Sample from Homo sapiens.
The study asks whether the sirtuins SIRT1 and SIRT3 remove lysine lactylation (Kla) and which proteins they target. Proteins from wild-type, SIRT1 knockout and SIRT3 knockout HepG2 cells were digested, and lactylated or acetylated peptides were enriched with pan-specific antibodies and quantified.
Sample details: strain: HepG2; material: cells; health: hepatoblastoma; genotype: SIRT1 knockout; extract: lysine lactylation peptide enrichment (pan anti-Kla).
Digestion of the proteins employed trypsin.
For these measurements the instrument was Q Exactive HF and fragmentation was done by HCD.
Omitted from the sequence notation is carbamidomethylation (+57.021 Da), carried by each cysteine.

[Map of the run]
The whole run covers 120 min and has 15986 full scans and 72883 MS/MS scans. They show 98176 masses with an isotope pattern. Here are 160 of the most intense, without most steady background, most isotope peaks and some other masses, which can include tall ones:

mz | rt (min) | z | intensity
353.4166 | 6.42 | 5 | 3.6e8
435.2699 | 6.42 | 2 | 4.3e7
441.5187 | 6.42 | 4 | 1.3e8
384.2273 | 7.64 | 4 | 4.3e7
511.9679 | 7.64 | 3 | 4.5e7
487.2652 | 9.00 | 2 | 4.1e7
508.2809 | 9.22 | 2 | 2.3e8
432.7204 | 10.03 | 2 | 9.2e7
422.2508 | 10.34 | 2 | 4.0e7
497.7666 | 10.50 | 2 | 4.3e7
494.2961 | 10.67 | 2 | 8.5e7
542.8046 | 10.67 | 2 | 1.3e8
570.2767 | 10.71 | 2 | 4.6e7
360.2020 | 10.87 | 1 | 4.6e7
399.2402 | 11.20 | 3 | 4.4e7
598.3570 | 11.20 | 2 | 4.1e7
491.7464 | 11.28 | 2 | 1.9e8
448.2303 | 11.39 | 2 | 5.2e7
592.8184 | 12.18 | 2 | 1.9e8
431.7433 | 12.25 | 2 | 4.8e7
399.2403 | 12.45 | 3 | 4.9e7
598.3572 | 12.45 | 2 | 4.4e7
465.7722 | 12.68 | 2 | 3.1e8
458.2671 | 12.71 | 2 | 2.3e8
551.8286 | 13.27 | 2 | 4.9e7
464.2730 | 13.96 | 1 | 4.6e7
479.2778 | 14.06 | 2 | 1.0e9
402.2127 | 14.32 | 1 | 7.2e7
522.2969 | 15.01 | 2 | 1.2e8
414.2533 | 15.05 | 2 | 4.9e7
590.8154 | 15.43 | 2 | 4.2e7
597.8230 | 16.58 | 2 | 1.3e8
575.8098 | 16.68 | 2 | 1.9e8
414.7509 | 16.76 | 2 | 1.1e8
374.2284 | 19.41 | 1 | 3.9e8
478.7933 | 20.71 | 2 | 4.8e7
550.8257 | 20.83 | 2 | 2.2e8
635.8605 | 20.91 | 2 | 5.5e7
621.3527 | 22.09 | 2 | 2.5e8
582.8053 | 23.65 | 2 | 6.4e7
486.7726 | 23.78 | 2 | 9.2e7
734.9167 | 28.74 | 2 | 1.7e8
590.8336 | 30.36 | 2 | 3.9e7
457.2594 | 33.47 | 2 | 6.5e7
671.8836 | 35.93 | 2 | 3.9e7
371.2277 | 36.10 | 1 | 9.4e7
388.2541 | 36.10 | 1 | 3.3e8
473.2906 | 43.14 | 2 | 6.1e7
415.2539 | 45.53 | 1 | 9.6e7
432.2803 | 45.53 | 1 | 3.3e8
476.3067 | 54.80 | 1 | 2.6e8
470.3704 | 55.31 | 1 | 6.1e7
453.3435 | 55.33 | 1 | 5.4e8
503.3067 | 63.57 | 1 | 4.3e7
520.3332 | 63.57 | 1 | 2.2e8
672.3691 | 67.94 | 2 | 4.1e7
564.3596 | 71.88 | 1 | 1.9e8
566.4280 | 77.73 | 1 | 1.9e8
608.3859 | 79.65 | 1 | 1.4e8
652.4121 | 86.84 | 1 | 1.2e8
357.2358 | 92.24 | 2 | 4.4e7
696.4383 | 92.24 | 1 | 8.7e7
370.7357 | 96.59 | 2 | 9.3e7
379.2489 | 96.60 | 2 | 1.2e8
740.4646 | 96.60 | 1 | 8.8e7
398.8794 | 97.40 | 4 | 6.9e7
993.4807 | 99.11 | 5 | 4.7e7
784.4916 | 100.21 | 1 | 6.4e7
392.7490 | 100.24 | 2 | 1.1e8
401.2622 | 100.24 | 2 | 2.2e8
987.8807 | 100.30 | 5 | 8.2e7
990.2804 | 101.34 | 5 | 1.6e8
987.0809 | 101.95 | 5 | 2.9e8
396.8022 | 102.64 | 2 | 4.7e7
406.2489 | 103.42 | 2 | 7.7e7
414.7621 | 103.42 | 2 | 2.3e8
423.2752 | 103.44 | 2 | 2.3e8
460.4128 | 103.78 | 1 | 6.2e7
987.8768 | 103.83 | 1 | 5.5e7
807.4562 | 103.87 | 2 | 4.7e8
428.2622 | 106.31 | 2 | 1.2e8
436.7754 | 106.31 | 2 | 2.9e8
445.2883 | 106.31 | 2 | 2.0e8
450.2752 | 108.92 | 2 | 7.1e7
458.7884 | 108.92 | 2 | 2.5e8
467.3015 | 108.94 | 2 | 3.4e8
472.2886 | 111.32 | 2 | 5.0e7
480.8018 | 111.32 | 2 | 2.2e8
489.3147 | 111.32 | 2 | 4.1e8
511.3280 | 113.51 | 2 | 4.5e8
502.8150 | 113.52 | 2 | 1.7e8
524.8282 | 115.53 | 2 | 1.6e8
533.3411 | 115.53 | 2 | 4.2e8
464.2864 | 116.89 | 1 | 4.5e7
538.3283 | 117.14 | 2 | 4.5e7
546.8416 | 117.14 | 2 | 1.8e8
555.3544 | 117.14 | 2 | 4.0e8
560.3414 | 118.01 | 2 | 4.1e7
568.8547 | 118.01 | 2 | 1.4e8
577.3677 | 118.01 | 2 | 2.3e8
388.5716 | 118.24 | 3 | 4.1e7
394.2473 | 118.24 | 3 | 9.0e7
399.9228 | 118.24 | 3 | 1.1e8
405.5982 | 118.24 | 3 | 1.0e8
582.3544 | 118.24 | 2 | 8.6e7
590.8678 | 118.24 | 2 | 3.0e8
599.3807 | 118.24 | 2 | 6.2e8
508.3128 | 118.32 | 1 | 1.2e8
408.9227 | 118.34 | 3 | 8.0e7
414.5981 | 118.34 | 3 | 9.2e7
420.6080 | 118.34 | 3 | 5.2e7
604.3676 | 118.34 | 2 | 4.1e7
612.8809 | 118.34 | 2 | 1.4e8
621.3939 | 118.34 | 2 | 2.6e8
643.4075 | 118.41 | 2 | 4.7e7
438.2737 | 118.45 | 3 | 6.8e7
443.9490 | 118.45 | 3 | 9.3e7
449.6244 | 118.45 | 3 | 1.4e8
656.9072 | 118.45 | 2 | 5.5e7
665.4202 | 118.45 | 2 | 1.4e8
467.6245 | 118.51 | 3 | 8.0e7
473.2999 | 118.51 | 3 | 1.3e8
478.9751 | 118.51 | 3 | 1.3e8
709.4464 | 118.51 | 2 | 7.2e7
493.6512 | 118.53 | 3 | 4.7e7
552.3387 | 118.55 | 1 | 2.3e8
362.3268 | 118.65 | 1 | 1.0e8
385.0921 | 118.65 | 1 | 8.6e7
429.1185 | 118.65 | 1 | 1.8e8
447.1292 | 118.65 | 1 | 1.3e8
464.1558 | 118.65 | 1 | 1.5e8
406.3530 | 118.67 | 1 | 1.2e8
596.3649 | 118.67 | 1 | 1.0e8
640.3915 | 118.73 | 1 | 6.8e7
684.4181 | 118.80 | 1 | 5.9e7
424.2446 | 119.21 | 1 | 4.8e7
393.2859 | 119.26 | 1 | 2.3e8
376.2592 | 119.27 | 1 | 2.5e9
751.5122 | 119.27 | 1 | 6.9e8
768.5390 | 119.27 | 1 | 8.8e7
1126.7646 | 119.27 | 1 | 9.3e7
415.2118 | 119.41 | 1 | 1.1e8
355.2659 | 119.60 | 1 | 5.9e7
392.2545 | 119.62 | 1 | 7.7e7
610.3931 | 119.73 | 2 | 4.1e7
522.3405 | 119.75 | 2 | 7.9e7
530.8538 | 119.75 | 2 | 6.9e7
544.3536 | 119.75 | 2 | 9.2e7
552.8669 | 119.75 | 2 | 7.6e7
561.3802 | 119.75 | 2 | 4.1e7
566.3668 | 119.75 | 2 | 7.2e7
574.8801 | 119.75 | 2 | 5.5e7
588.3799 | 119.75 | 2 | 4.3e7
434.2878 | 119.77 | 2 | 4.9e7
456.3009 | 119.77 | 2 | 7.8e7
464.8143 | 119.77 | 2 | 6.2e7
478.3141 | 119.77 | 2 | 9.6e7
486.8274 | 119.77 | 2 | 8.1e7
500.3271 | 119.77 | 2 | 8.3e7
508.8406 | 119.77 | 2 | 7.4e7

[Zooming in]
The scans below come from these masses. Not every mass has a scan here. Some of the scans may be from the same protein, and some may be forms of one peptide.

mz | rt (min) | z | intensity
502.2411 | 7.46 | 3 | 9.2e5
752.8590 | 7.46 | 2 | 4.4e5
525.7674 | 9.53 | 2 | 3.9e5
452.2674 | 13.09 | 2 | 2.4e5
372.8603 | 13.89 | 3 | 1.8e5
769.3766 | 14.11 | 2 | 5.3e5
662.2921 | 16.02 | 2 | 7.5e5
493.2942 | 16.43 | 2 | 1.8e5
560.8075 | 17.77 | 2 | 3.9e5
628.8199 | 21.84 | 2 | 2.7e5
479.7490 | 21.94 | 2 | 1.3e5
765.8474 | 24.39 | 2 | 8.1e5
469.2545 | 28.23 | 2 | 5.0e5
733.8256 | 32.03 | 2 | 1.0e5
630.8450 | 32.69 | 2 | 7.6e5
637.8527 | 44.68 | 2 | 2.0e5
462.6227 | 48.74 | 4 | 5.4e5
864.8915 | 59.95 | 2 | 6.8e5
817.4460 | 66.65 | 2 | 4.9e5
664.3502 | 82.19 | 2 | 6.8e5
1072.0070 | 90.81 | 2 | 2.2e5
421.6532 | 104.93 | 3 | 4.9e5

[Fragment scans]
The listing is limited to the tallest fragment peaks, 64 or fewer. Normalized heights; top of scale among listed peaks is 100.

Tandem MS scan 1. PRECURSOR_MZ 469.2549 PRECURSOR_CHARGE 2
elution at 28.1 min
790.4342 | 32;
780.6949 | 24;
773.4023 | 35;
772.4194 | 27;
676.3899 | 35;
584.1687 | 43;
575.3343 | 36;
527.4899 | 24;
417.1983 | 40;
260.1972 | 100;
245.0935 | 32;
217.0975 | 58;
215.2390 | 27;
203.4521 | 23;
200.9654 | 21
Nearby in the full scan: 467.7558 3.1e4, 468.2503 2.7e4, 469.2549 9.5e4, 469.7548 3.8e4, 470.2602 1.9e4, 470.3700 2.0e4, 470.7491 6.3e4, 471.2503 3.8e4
Candidate: FNTK[Lactyl]DLK
Certainty: 0.90
Matched peaks:
260.1972: y2
417.1983: internal-TK[Lactyl]D
575.3343: y4
773.4023: y6-NH3
676.3899: y5
245.0935: b2-NH3
790.4342: y6
772.4194: y6-H2O

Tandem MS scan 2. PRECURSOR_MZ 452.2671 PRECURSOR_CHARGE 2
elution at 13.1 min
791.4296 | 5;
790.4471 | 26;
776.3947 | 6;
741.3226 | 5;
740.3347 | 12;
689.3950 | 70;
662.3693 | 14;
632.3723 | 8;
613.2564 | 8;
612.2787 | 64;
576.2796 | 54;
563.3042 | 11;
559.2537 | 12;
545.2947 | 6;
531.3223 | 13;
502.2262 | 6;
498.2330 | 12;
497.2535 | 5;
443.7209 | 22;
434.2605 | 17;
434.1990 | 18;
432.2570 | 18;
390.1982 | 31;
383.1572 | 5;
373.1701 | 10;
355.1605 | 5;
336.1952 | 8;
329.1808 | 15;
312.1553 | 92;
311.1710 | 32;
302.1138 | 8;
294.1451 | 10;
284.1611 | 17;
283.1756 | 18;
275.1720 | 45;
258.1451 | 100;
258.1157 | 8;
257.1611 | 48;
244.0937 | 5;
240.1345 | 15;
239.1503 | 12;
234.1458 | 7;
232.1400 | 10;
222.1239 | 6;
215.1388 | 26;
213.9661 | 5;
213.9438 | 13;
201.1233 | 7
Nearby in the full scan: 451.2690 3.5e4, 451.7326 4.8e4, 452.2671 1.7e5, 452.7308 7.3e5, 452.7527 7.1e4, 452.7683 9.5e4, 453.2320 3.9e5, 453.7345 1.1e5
Candidate: LTGTVK[Lactyl]GR
Certainty: 0.90
Matched peaks:
689.3950: y6
215.1388: b2
790.4471: y7
432.2570: y3
531.3223: y4
232.1400: y2
632.3723: y5
336.1952: y6-H2O++

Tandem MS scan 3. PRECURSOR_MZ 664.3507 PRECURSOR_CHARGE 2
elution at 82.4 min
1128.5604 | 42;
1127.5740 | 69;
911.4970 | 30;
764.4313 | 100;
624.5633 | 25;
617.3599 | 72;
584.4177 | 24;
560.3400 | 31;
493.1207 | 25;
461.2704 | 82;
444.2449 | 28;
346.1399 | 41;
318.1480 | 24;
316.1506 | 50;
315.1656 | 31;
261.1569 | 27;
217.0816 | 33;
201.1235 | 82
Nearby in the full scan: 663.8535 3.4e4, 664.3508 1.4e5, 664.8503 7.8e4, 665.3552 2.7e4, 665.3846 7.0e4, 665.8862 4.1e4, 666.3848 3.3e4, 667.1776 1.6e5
Candidate: SIDTFFGVK[Lactyl]NK
Certainty: 0.90
Matched peaks:
764.4313: y6
201.1235: b2
461.2704: y3
617.3599: y5
1127.5740: y9
316.1506: b3
217.0816: internal-DT
315.1656: internal-K[Lactyl]N
560.3400: y4
911.4970: y7
444.2449: y3-NH3
261.1569: y2

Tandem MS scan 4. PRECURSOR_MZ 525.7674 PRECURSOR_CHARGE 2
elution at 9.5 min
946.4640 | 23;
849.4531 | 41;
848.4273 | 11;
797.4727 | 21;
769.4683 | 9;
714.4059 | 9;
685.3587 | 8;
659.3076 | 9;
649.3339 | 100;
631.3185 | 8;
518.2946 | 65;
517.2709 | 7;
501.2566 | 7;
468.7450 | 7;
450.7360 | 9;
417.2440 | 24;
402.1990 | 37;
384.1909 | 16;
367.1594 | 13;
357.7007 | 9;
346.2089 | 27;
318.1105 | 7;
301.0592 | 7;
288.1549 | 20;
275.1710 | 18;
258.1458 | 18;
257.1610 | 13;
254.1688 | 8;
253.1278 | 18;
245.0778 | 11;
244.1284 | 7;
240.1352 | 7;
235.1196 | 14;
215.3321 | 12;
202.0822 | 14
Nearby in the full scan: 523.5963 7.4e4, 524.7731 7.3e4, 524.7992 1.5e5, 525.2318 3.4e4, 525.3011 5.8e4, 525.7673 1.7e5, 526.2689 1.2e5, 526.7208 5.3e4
Candidate: NSK[Lactyl]MTAAQK
Certainty: 0.90
Matched peaks:
649.3339: y6
518.2946: y5
849.4531: y7
402.1990: b3
346.2089: y3
417.2440: y4
288.1549: internal-SK[Lactyl]
258.1458: y2-NH3
275.1710: y2
384.1909: b3-H2O
202.0822: b2
257.1610: y2-H2O
631.3185: y6-H2O
468.7450: y8++
244.1284: internal-TAA

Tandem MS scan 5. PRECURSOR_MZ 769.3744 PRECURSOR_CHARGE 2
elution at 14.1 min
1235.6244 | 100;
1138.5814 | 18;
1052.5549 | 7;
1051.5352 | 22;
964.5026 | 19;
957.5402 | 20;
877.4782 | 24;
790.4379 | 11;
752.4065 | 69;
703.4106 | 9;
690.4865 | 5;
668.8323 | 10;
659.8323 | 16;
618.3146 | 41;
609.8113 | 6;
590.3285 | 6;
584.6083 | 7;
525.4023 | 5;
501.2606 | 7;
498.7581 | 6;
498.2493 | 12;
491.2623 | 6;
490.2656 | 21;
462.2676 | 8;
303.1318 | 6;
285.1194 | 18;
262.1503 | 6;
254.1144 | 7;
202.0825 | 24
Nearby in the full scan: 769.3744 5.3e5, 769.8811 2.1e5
Candidate: NSTPSSSSSLQK[Lactyl]SR
Certainty: 0.90
Matched peaks:
1235.6244: y11
618.3146: y11++
202.0825: b2
877.4782: y7
1051.5352: y9
964.5026: y8
285.1194: b3-H2O
1138.5814: y10
659.8323: y12-H2O++
790.4379: y6
668.8323: y12++
703.4106: y5
462.2676: y3
303.1318: b3
609.8113: y11-NH3++
262.1503: y2
590.3285: y4

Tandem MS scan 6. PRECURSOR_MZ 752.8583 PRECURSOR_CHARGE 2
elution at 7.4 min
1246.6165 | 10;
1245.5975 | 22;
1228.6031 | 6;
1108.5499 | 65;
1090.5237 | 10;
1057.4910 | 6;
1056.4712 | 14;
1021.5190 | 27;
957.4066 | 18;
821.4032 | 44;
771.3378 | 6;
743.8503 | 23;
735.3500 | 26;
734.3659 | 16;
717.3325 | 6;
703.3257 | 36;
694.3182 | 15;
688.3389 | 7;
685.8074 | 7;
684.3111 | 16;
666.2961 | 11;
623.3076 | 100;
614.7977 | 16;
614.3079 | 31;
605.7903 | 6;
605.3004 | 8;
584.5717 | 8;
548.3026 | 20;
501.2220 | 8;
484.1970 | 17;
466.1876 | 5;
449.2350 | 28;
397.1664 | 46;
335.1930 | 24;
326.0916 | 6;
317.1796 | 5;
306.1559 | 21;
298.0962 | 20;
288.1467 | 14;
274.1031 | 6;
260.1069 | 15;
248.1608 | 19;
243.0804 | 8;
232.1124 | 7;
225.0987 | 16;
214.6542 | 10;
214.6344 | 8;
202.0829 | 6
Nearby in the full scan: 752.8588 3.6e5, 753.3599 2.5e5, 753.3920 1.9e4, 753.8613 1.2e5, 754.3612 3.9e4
Candidate: VCHSK[Lactyl]SGEVNSTK
Certainty: 0.90
Matched peaks:
623.3076: y11++
1108.5499: y10
397.1664: b3
821.4032: y8
703.3257: y12++
614.3079: y11-H2O++
449.2350: y4
1021.5190: y9
335.1930: y3
743.8503: precursor-H2O++
1245.5975: y11
548.3026: y5
298.0962: internal-CH
248.1608: y2
957.4066: b8
484.1970: b4
684.3111: b5
225.0987: internal-HS
614.7977: y11-NH3++
734.3659: y7
694.3182: y12-H2O++
260.1069: b2
1056.4712: b9
666.2961: b5-H2O
1090.5237: y10-H2O
232.1124: a2
202.0829: internal-NS
771.3378: b6
274.1031: internal-SGE
717.3325: y7-NH3
466.1876: b4-H2O
317.1796: y3-H2O

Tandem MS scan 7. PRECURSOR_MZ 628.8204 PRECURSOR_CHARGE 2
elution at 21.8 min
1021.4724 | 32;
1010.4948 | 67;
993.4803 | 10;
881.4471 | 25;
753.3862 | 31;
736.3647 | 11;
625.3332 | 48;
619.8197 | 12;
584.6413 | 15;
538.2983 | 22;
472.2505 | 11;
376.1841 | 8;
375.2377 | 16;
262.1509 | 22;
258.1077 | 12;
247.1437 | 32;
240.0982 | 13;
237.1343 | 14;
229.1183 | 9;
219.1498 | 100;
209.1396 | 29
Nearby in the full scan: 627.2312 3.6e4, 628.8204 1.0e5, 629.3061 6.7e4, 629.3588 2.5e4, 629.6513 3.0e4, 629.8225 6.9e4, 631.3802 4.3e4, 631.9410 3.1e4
Candidate: FVEQQSYK[Lactyl]R
Certainty: 0.90
Matched peaks:
219.1498: a2
1010.4948: y7
625.3332: y4
247.1437: b2
753.3862: y5
881.4471: y6
538.2983: y3
375.2377: y2
240.0982: internal-EQ-H2O
258.1077: internal-EQ
619.8197: precursor-H2O++
736.3647: y5-NH3
993.4803: y7-NH3
229.1183: internal-VE
376.1841: b3

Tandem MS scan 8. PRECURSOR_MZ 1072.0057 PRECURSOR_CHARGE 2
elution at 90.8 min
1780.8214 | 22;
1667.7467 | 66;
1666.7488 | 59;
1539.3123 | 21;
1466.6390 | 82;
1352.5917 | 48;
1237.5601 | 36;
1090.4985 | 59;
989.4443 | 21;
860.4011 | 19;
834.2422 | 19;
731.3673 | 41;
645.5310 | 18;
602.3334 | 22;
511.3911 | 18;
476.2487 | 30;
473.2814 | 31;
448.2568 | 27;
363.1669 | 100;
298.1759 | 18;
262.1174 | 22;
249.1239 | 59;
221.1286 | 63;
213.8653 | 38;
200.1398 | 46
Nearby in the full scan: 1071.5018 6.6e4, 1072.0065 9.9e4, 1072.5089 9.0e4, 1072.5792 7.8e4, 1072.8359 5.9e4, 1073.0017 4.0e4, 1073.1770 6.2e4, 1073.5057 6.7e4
Candidate: TFNIK[Lactyl]NDFTEEEEAQVR picked at isotope +1
Certainty: 0.90
Matched peaks:
363.1669: b3
1466.6390: y12
1667.7467: y13 iso1
221.1286: a2
249.1239: b2
1666.7488: y13
1090.4985: y9
1352.5917: y11
731.3673: y6
1237.5601: y10
473.2814: y4
476.2487: b4
448.2568: a4
602.3334: y5
262.1174: internal-FN
989.4443: y8
860.4011: y7

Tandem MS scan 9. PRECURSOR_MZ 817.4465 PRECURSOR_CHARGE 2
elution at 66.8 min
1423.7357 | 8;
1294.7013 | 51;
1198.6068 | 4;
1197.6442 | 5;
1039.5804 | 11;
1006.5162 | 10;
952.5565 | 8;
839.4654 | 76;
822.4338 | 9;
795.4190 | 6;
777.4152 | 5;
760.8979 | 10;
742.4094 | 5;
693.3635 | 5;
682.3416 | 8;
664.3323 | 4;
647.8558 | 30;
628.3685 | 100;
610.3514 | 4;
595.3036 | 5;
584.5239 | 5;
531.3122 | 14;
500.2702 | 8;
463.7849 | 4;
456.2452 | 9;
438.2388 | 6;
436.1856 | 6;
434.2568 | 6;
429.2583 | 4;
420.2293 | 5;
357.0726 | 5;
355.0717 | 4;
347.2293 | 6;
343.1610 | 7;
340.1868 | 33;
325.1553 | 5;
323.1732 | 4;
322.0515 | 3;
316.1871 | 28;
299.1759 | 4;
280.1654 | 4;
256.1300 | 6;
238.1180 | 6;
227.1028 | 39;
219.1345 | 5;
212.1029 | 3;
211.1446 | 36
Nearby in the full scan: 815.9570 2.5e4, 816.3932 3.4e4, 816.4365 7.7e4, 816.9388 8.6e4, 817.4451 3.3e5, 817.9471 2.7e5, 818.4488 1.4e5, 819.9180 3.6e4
Candidate: LPEPSASLPNPPSK[Lactyl]K
Certainty: 0.85
Matched peaks:
628.3685: y5
839.4654: y7
1294.7013: y12
227.1028: internal-PE
211.1446: b2
340.1868: b3
647.8558: y12++
531.3122: y4
1039.5804: y9
1006.5162: b10
760.8979: y14++
822.4338: y7-NH3
456.2452: internal-PSASL
1423.7357: y13
682.3416: b7
952.5565: y8
343.1610: internal-PSAS
347.2293: y2
795.4190: b8
238.1180: internal-PSA-H2O
256.1300: internal-PSA
434.2568: y3
742.4094: y6
1197.6442: y11
595.3036: b6
420.2293: y7++
777.4152: b8-H2O
664.3323: b7-H2O
610.3514: y5-H2O
212.1029: internal-PN

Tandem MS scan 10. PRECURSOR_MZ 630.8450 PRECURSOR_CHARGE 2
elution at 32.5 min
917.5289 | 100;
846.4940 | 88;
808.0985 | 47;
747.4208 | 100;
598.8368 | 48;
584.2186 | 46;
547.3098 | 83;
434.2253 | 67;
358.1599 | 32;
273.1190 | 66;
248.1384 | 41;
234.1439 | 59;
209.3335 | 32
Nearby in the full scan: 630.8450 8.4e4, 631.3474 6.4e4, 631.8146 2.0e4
Candidate: ASNAAVK[Lactyl]LAESK
Certainty: 0.90
Matched peaks:
747.4208: y6
917.5289: y8
846.4940: y7
547.3098: y5
434.2253: y4
273.1190: b3
234.1439: y2

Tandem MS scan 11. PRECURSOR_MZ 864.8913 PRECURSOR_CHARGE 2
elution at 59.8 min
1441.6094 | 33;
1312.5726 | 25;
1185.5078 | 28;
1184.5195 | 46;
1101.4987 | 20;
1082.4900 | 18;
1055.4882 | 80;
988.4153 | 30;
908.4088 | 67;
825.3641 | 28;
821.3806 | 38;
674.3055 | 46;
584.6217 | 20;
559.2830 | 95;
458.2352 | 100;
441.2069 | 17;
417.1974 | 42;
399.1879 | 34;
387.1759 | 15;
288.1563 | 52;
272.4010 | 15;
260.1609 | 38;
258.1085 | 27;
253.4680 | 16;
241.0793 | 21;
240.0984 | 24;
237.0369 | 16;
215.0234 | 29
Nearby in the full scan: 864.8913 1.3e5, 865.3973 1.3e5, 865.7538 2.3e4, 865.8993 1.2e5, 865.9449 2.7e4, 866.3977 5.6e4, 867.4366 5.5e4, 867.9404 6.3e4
Candidate: K[Lactyl]SEQEFSFDTPADR
Certainty: 0.90
Matched peaks:
458.2352: y4
559.2830: y5
1055.4882: b8
908.4088: b7
288.1563: b2
1184.5195: y10
674.3055: b5
417.1974: b3
821.3806: b6
260.1609: a2
399.1879: b3-H2O
1441.6094: y12
258.1085: internal-EQ
1312.5726: y11
240.0984: internal-EQ-H2O
441.2069: y4-NH3

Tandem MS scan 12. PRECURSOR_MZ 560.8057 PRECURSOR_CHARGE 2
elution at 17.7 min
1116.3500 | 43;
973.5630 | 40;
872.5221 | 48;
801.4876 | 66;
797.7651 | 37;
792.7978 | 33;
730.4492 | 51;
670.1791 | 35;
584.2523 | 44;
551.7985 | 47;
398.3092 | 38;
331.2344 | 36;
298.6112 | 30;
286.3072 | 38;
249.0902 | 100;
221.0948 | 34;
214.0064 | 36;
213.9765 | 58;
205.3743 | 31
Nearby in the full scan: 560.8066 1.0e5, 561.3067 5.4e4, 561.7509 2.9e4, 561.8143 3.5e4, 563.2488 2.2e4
Candidate: M[Oxidation]TAAQK[Lactyl]ALAK
Certainty: 0.85
Matched peaks:
249.0902: b2
801.4876: y7
730.4492: y6
872.5221: y8
551.7985: precursor-H2O++
973.5630: y9
331.2344: y3
221.0948: a2

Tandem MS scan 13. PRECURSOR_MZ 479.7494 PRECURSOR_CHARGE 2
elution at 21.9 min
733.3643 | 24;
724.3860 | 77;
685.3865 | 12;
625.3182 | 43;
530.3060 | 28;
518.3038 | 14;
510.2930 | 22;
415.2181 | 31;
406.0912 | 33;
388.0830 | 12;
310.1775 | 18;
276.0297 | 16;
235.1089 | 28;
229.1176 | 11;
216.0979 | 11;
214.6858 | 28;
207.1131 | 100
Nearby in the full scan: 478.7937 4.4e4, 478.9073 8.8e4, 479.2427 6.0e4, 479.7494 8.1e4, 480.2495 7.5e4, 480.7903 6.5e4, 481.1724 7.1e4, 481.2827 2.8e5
Candidate: AYVDK[Lactyl]YK
Certainty: 0.90
Matched peaks:
207.1131: a2
724.3860: y5
625.3182: y4
415.2181: internal-VDK[Lactyl]
235.1089: b2
510.2930: y3
310.1775: y2

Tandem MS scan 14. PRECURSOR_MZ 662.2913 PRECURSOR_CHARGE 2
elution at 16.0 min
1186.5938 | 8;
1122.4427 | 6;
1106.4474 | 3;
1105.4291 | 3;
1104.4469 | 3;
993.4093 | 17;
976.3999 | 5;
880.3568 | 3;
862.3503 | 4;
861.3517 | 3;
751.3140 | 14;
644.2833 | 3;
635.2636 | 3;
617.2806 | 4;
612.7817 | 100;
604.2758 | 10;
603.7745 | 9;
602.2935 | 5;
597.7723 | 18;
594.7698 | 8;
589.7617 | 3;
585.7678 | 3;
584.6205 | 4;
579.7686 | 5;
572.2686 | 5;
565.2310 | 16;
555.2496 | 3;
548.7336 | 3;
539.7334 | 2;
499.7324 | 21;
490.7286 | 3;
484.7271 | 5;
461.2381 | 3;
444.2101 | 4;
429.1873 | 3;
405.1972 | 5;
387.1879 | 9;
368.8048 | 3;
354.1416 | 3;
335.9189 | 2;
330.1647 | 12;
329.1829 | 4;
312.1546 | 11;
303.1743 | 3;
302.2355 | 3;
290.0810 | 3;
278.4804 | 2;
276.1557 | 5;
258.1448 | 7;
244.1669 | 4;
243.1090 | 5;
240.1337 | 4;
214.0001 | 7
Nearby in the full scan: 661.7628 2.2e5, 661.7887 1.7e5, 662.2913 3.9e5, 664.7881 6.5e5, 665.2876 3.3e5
Candidate: K[Lactyl]ENQWCEEK picked at isotope +1
Certainty: 0.90
Matched peaks:
993.4093: y7
565.2310: y4
751.3140: y5
330.1647: b2
312.1546: b2-H2O
387.1879: y3-H2O
258.1448: y2-H2O
1122.4427: y8
276.1557: y2
405.1972: y3
572.2686: b4
976.3999: y7-NH3
444.2101: b3
862.3503: y6-NH3
1104.4469: y8-H2O
861.3517: y6-H2O
555.2496: b4-NH3
429.1873: internal-NQW
1105.4291: y8-NH3

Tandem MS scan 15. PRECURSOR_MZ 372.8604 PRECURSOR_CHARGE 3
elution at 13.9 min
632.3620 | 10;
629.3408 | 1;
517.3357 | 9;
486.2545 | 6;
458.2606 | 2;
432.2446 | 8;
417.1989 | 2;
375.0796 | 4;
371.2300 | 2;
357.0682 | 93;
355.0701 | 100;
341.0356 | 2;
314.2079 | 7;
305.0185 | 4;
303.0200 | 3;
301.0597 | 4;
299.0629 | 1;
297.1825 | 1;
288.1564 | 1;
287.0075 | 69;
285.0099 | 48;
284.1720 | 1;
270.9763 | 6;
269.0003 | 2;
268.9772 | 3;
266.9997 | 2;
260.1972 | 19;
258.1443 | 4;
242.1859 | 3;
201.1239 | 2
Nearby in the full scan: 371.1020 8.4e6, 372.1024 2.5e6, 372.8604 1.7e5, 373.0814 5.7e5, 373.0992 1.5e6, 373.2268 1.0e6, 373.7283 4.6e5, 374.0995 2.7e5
Candidate: K[Lactyl]SEAPFTHK
Certainty: 0.35
Matched peaks:
417.1989: b3
284.1720: y2
288.1564: b2
629.3408: y5

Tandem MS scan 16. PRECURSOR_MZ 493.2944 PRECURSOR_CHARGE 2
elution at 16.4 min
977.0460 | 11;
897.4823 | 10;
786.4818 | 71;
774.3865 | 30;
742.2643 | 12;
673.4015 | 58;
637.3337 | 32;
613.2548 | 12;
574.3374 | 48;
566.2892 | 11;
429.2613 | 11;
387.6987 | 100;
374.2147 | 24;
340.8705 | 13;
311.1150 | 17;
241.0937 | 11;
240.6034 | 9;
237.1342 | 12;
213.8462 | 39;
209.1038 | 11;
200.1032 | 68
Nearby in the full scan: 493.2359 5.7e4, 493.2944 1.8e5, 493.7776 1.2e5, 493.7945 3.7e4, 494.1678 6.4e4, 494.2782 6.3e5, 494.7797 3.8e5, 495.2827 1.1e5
Candidate: AQLVK[Lactyl]AQR
Certainty: 0.90
Matched peaks:
786.4818: y6
200.1032: b2
673.4015: y5
574.3374: y4
374.2147: y3

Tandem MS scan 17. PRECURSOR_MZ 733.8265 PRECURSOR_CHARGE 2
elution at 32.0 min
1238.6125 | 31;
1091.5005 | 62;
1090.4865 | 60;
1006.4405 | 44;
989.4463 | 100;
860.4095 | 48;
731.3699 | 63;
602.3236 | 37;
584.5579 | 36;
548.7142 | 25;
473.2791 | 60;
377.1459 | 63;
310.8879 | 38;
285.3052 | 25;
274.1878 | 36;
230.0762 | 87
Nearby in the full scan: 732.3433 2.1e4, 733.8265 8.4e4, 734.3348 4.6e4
Candidate: NDFTEEEEAQVR
Certainty: 0.99
Matched peaks:
989.4463: y8
230.0762: b2
377.1459: b3
731.3699: y6
473.2791: y4
1090.4865: y9
860.4095: y7
602.3236: y5
274.1878: y2

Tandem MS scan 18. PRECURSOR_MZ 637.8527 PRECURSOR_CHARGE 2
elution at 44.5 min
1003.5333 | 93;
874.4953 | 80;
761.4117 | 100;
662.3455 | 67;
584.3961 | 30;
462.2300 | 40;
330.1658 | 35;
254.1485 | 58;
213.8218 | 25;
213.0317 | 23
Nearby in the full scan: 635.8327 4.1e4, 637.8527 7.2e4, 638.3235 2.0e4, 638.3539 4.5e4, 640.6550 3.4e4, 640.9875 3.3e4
Candidate: ATVEIVK[Lactyl]TADR
Certainty: 0.90
Matched peaks:
761.4117: y6
1003.5333: y8
874.4953: y7
662.3455: y5
254.1485: b3-H2O
462.2300: y4
330.1658: internal-TVE

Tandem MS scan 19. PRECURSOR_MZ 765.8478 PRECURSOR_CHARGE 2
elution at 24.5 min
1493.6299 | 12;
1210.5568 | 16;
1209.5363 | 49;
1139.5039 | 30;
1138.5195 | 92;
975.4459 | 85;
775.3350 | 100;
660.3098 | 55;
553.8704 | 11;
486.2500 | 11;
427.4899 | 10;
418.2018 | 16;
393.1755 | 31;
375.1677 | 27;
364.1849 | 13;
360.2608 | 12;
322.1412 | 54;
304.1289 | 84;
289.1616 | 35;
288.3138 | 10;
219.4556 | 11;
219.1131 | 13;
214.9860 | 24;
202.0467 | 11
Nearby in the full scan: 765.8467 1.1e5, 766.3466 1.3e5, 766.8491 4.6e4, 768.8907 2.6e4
Candidate: SSFAYK[Lactyl]DQNENR
Certainty: 0.90
Matched peaks:
775.3350: y6
1138.5195: y8
975.4459: y7
304.1289: b3-H2O
660.3098: y5
322.1412: b3
1209.5363: y9
289.1616: y2
393.1755: b4
375.1677: b4-H2O
418.2018: y3
219.1131: internal-FA
364.1849: internal-YK[Lactyl]

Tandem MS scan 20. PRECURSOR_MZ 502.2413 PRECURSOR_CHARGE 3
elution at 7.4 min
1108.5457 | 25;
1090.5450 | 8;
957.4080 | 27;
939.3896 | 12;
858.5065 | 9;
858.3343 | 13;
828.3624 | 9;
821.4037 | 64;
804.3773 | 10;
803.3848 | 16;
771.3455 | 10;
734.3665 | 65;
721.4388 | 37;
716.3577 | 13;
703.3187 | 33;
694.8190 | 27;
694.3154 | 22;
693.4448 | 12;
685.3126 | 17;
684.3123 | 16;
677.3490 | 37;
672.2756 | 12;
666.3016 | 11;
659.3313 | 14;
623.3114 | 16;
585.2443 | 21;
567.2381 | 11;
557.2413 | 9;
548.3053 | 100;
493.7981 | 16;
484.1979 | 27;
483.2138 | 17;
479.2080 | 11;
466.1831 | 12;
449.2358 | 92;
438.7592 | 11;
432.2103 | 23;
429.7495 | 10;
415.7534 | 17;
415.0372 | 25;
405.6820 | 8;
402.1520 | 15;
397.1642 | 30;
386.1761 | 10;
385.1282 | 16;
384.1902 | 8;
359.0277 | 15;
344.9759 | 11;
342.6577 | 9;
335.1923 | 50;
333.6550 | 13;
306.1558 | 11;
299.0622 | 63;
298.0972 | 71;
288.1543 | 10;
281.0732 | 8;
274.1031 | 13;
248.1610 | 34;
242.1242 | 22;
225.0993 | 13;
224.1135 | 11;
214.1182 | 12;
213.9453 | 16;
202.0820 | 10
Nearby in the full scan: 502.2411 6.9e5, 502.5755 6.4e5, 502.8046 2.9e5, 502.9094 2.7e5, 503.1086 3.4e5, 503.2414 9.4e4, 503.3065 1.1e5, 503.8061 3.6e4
Same neutral mass as scan 6, in a different charge state and at about the same time. Shared peaks include scan 6's y3, y4, y5, y7, y8, y10, y11++ and y12++.
Candidate: VCHSK[Lactyl]SGEVNSTK
Certainty: 0.90
Matched peaks:
548.3053: y5
449.2358: y4
298.0972: internal-CH
734.3665: y7
821.4037: y8
335.1923: y3
677.3490: y6
248.1610: y2
703.3187: y12++
397.1642: b3
957.4080: b8
484.1979: b4
694.8190: y12-H2O++ iso1
1108.5457: y10
432.2103: y4-NH3
694.3154: y12-H2O++
585.2443: internal-CHSK[Lactyl]
623.3114: y11++
803.3848: y8-H2O
385.1282: internal-CHS
684.3123: b5
659.3313: y6-H2O
225.0993: internal-HS
333.6550: b5-H2O++
274.1031: internal-SGE
716.3577: y7-H2O
939.3896: b8-H2O
466.1831: b4-H2O
214.1182: internal-VN
479.2080: b8++
666.3016: b5-H2O
804.3773: y8-NH3
288.1543: internal-SK[Lactyl]
202.0820: internal-NS
771.3455: b6
386.1761: b6++
828.3624: b7
342.6577: b5++
1090.5450: y10-H2O
405.6820: b7-H2O++

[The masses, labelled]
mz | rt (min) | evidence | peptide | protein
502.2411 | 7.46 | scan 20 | VCHSK[Lactyl]SGEVNSTK | SCAF11
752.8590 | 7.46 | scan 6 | VCHSK[Lactyl]SGEVNSTK | SCAF11
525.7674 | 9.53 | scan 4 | NSK[Lactyl]MTAAQK | RNASEH2B
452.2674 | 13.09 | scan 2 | LTGTVK[Lactyl]GR | NEXN
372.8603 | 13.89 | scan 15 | K[Lactyl]SEAPFTHK (only a guess) | NEXN, if the peptide is right
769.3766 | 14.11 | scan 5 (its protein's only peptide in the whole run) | NSTPSSSSSLQK[Lactyl]SR | SENP1 (rests on one peptide)
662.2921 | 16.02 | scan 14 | K[Lactyl]ENQWCEEK picked at isotope +1 | SKP1
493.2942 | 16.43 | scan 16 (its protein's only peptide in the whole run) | AQLVK[Lactyl]AQR | ASXL2 (rests on one peptide)
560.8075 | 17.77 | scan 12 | M[Oxidation]TAAQK[Lactyl]ALAK | RNASEH2B
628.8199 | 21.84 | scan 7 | FVEQQSYK[Lactyl]R | SCAF11
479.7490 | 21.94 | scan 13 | AYVDK[Lactyl]YK | SCAF11
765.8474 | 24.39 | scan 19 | SSFAYK[Lactyl]DQNENR | SCAF11
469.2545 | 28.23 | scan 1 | FNTK[Lactyl]DLK | RNASEH2B
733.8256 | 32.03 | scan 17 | NDFTEEEEAQVR | SKP1
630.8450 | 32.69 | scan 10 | ASNAAVK[Lactyl]LAESK | SCAF11
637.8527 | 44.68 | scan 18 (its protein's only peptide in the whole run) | ATVEIVK[Lactyl]TADR | SFMBT1 (rests on one peptide)
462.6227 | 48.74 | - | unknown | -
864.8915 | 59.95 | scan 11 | K[Lactyl]SEQEFSFDTPADR | SCAF11
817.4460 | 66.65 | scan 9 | LPEPSASLPNPPSK[Lactyl]K | RNASEH2B
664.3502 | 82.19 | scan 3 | SIDTFFGVK[Lactyl]NK | RNASEH2B
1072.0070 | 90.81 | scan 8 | TFNIK[Lactyl]NDFTEEEEAQVR picked at isotope +1 | SKP1
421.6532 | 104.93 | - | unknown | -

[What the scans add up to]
- Scans 1, 3, 4, 9 and 12: 5 peptides of Ribonuclease H2 subunit B (RNASEH2B, Q5TBB1). These scans cover residues 234-248, 265-271, 276-288 and 296-306 of its 312 residues.
- Scans 6, 7, 10, 11, 13, 19 and 20: 6 peptides of Protein SCAF11 (SCAF11, Q99590). These scans cover residues 1085-1096, 1117-1139, 1348-1359, 1416-1428 and 1435-1441 of its 1463 residues.
- Scans 8, 14 and 17: 3 peptides of S-phase kinase-associated protein 1 (SKP1, P63208). These scans cover residues 138-163 of its 163 residues.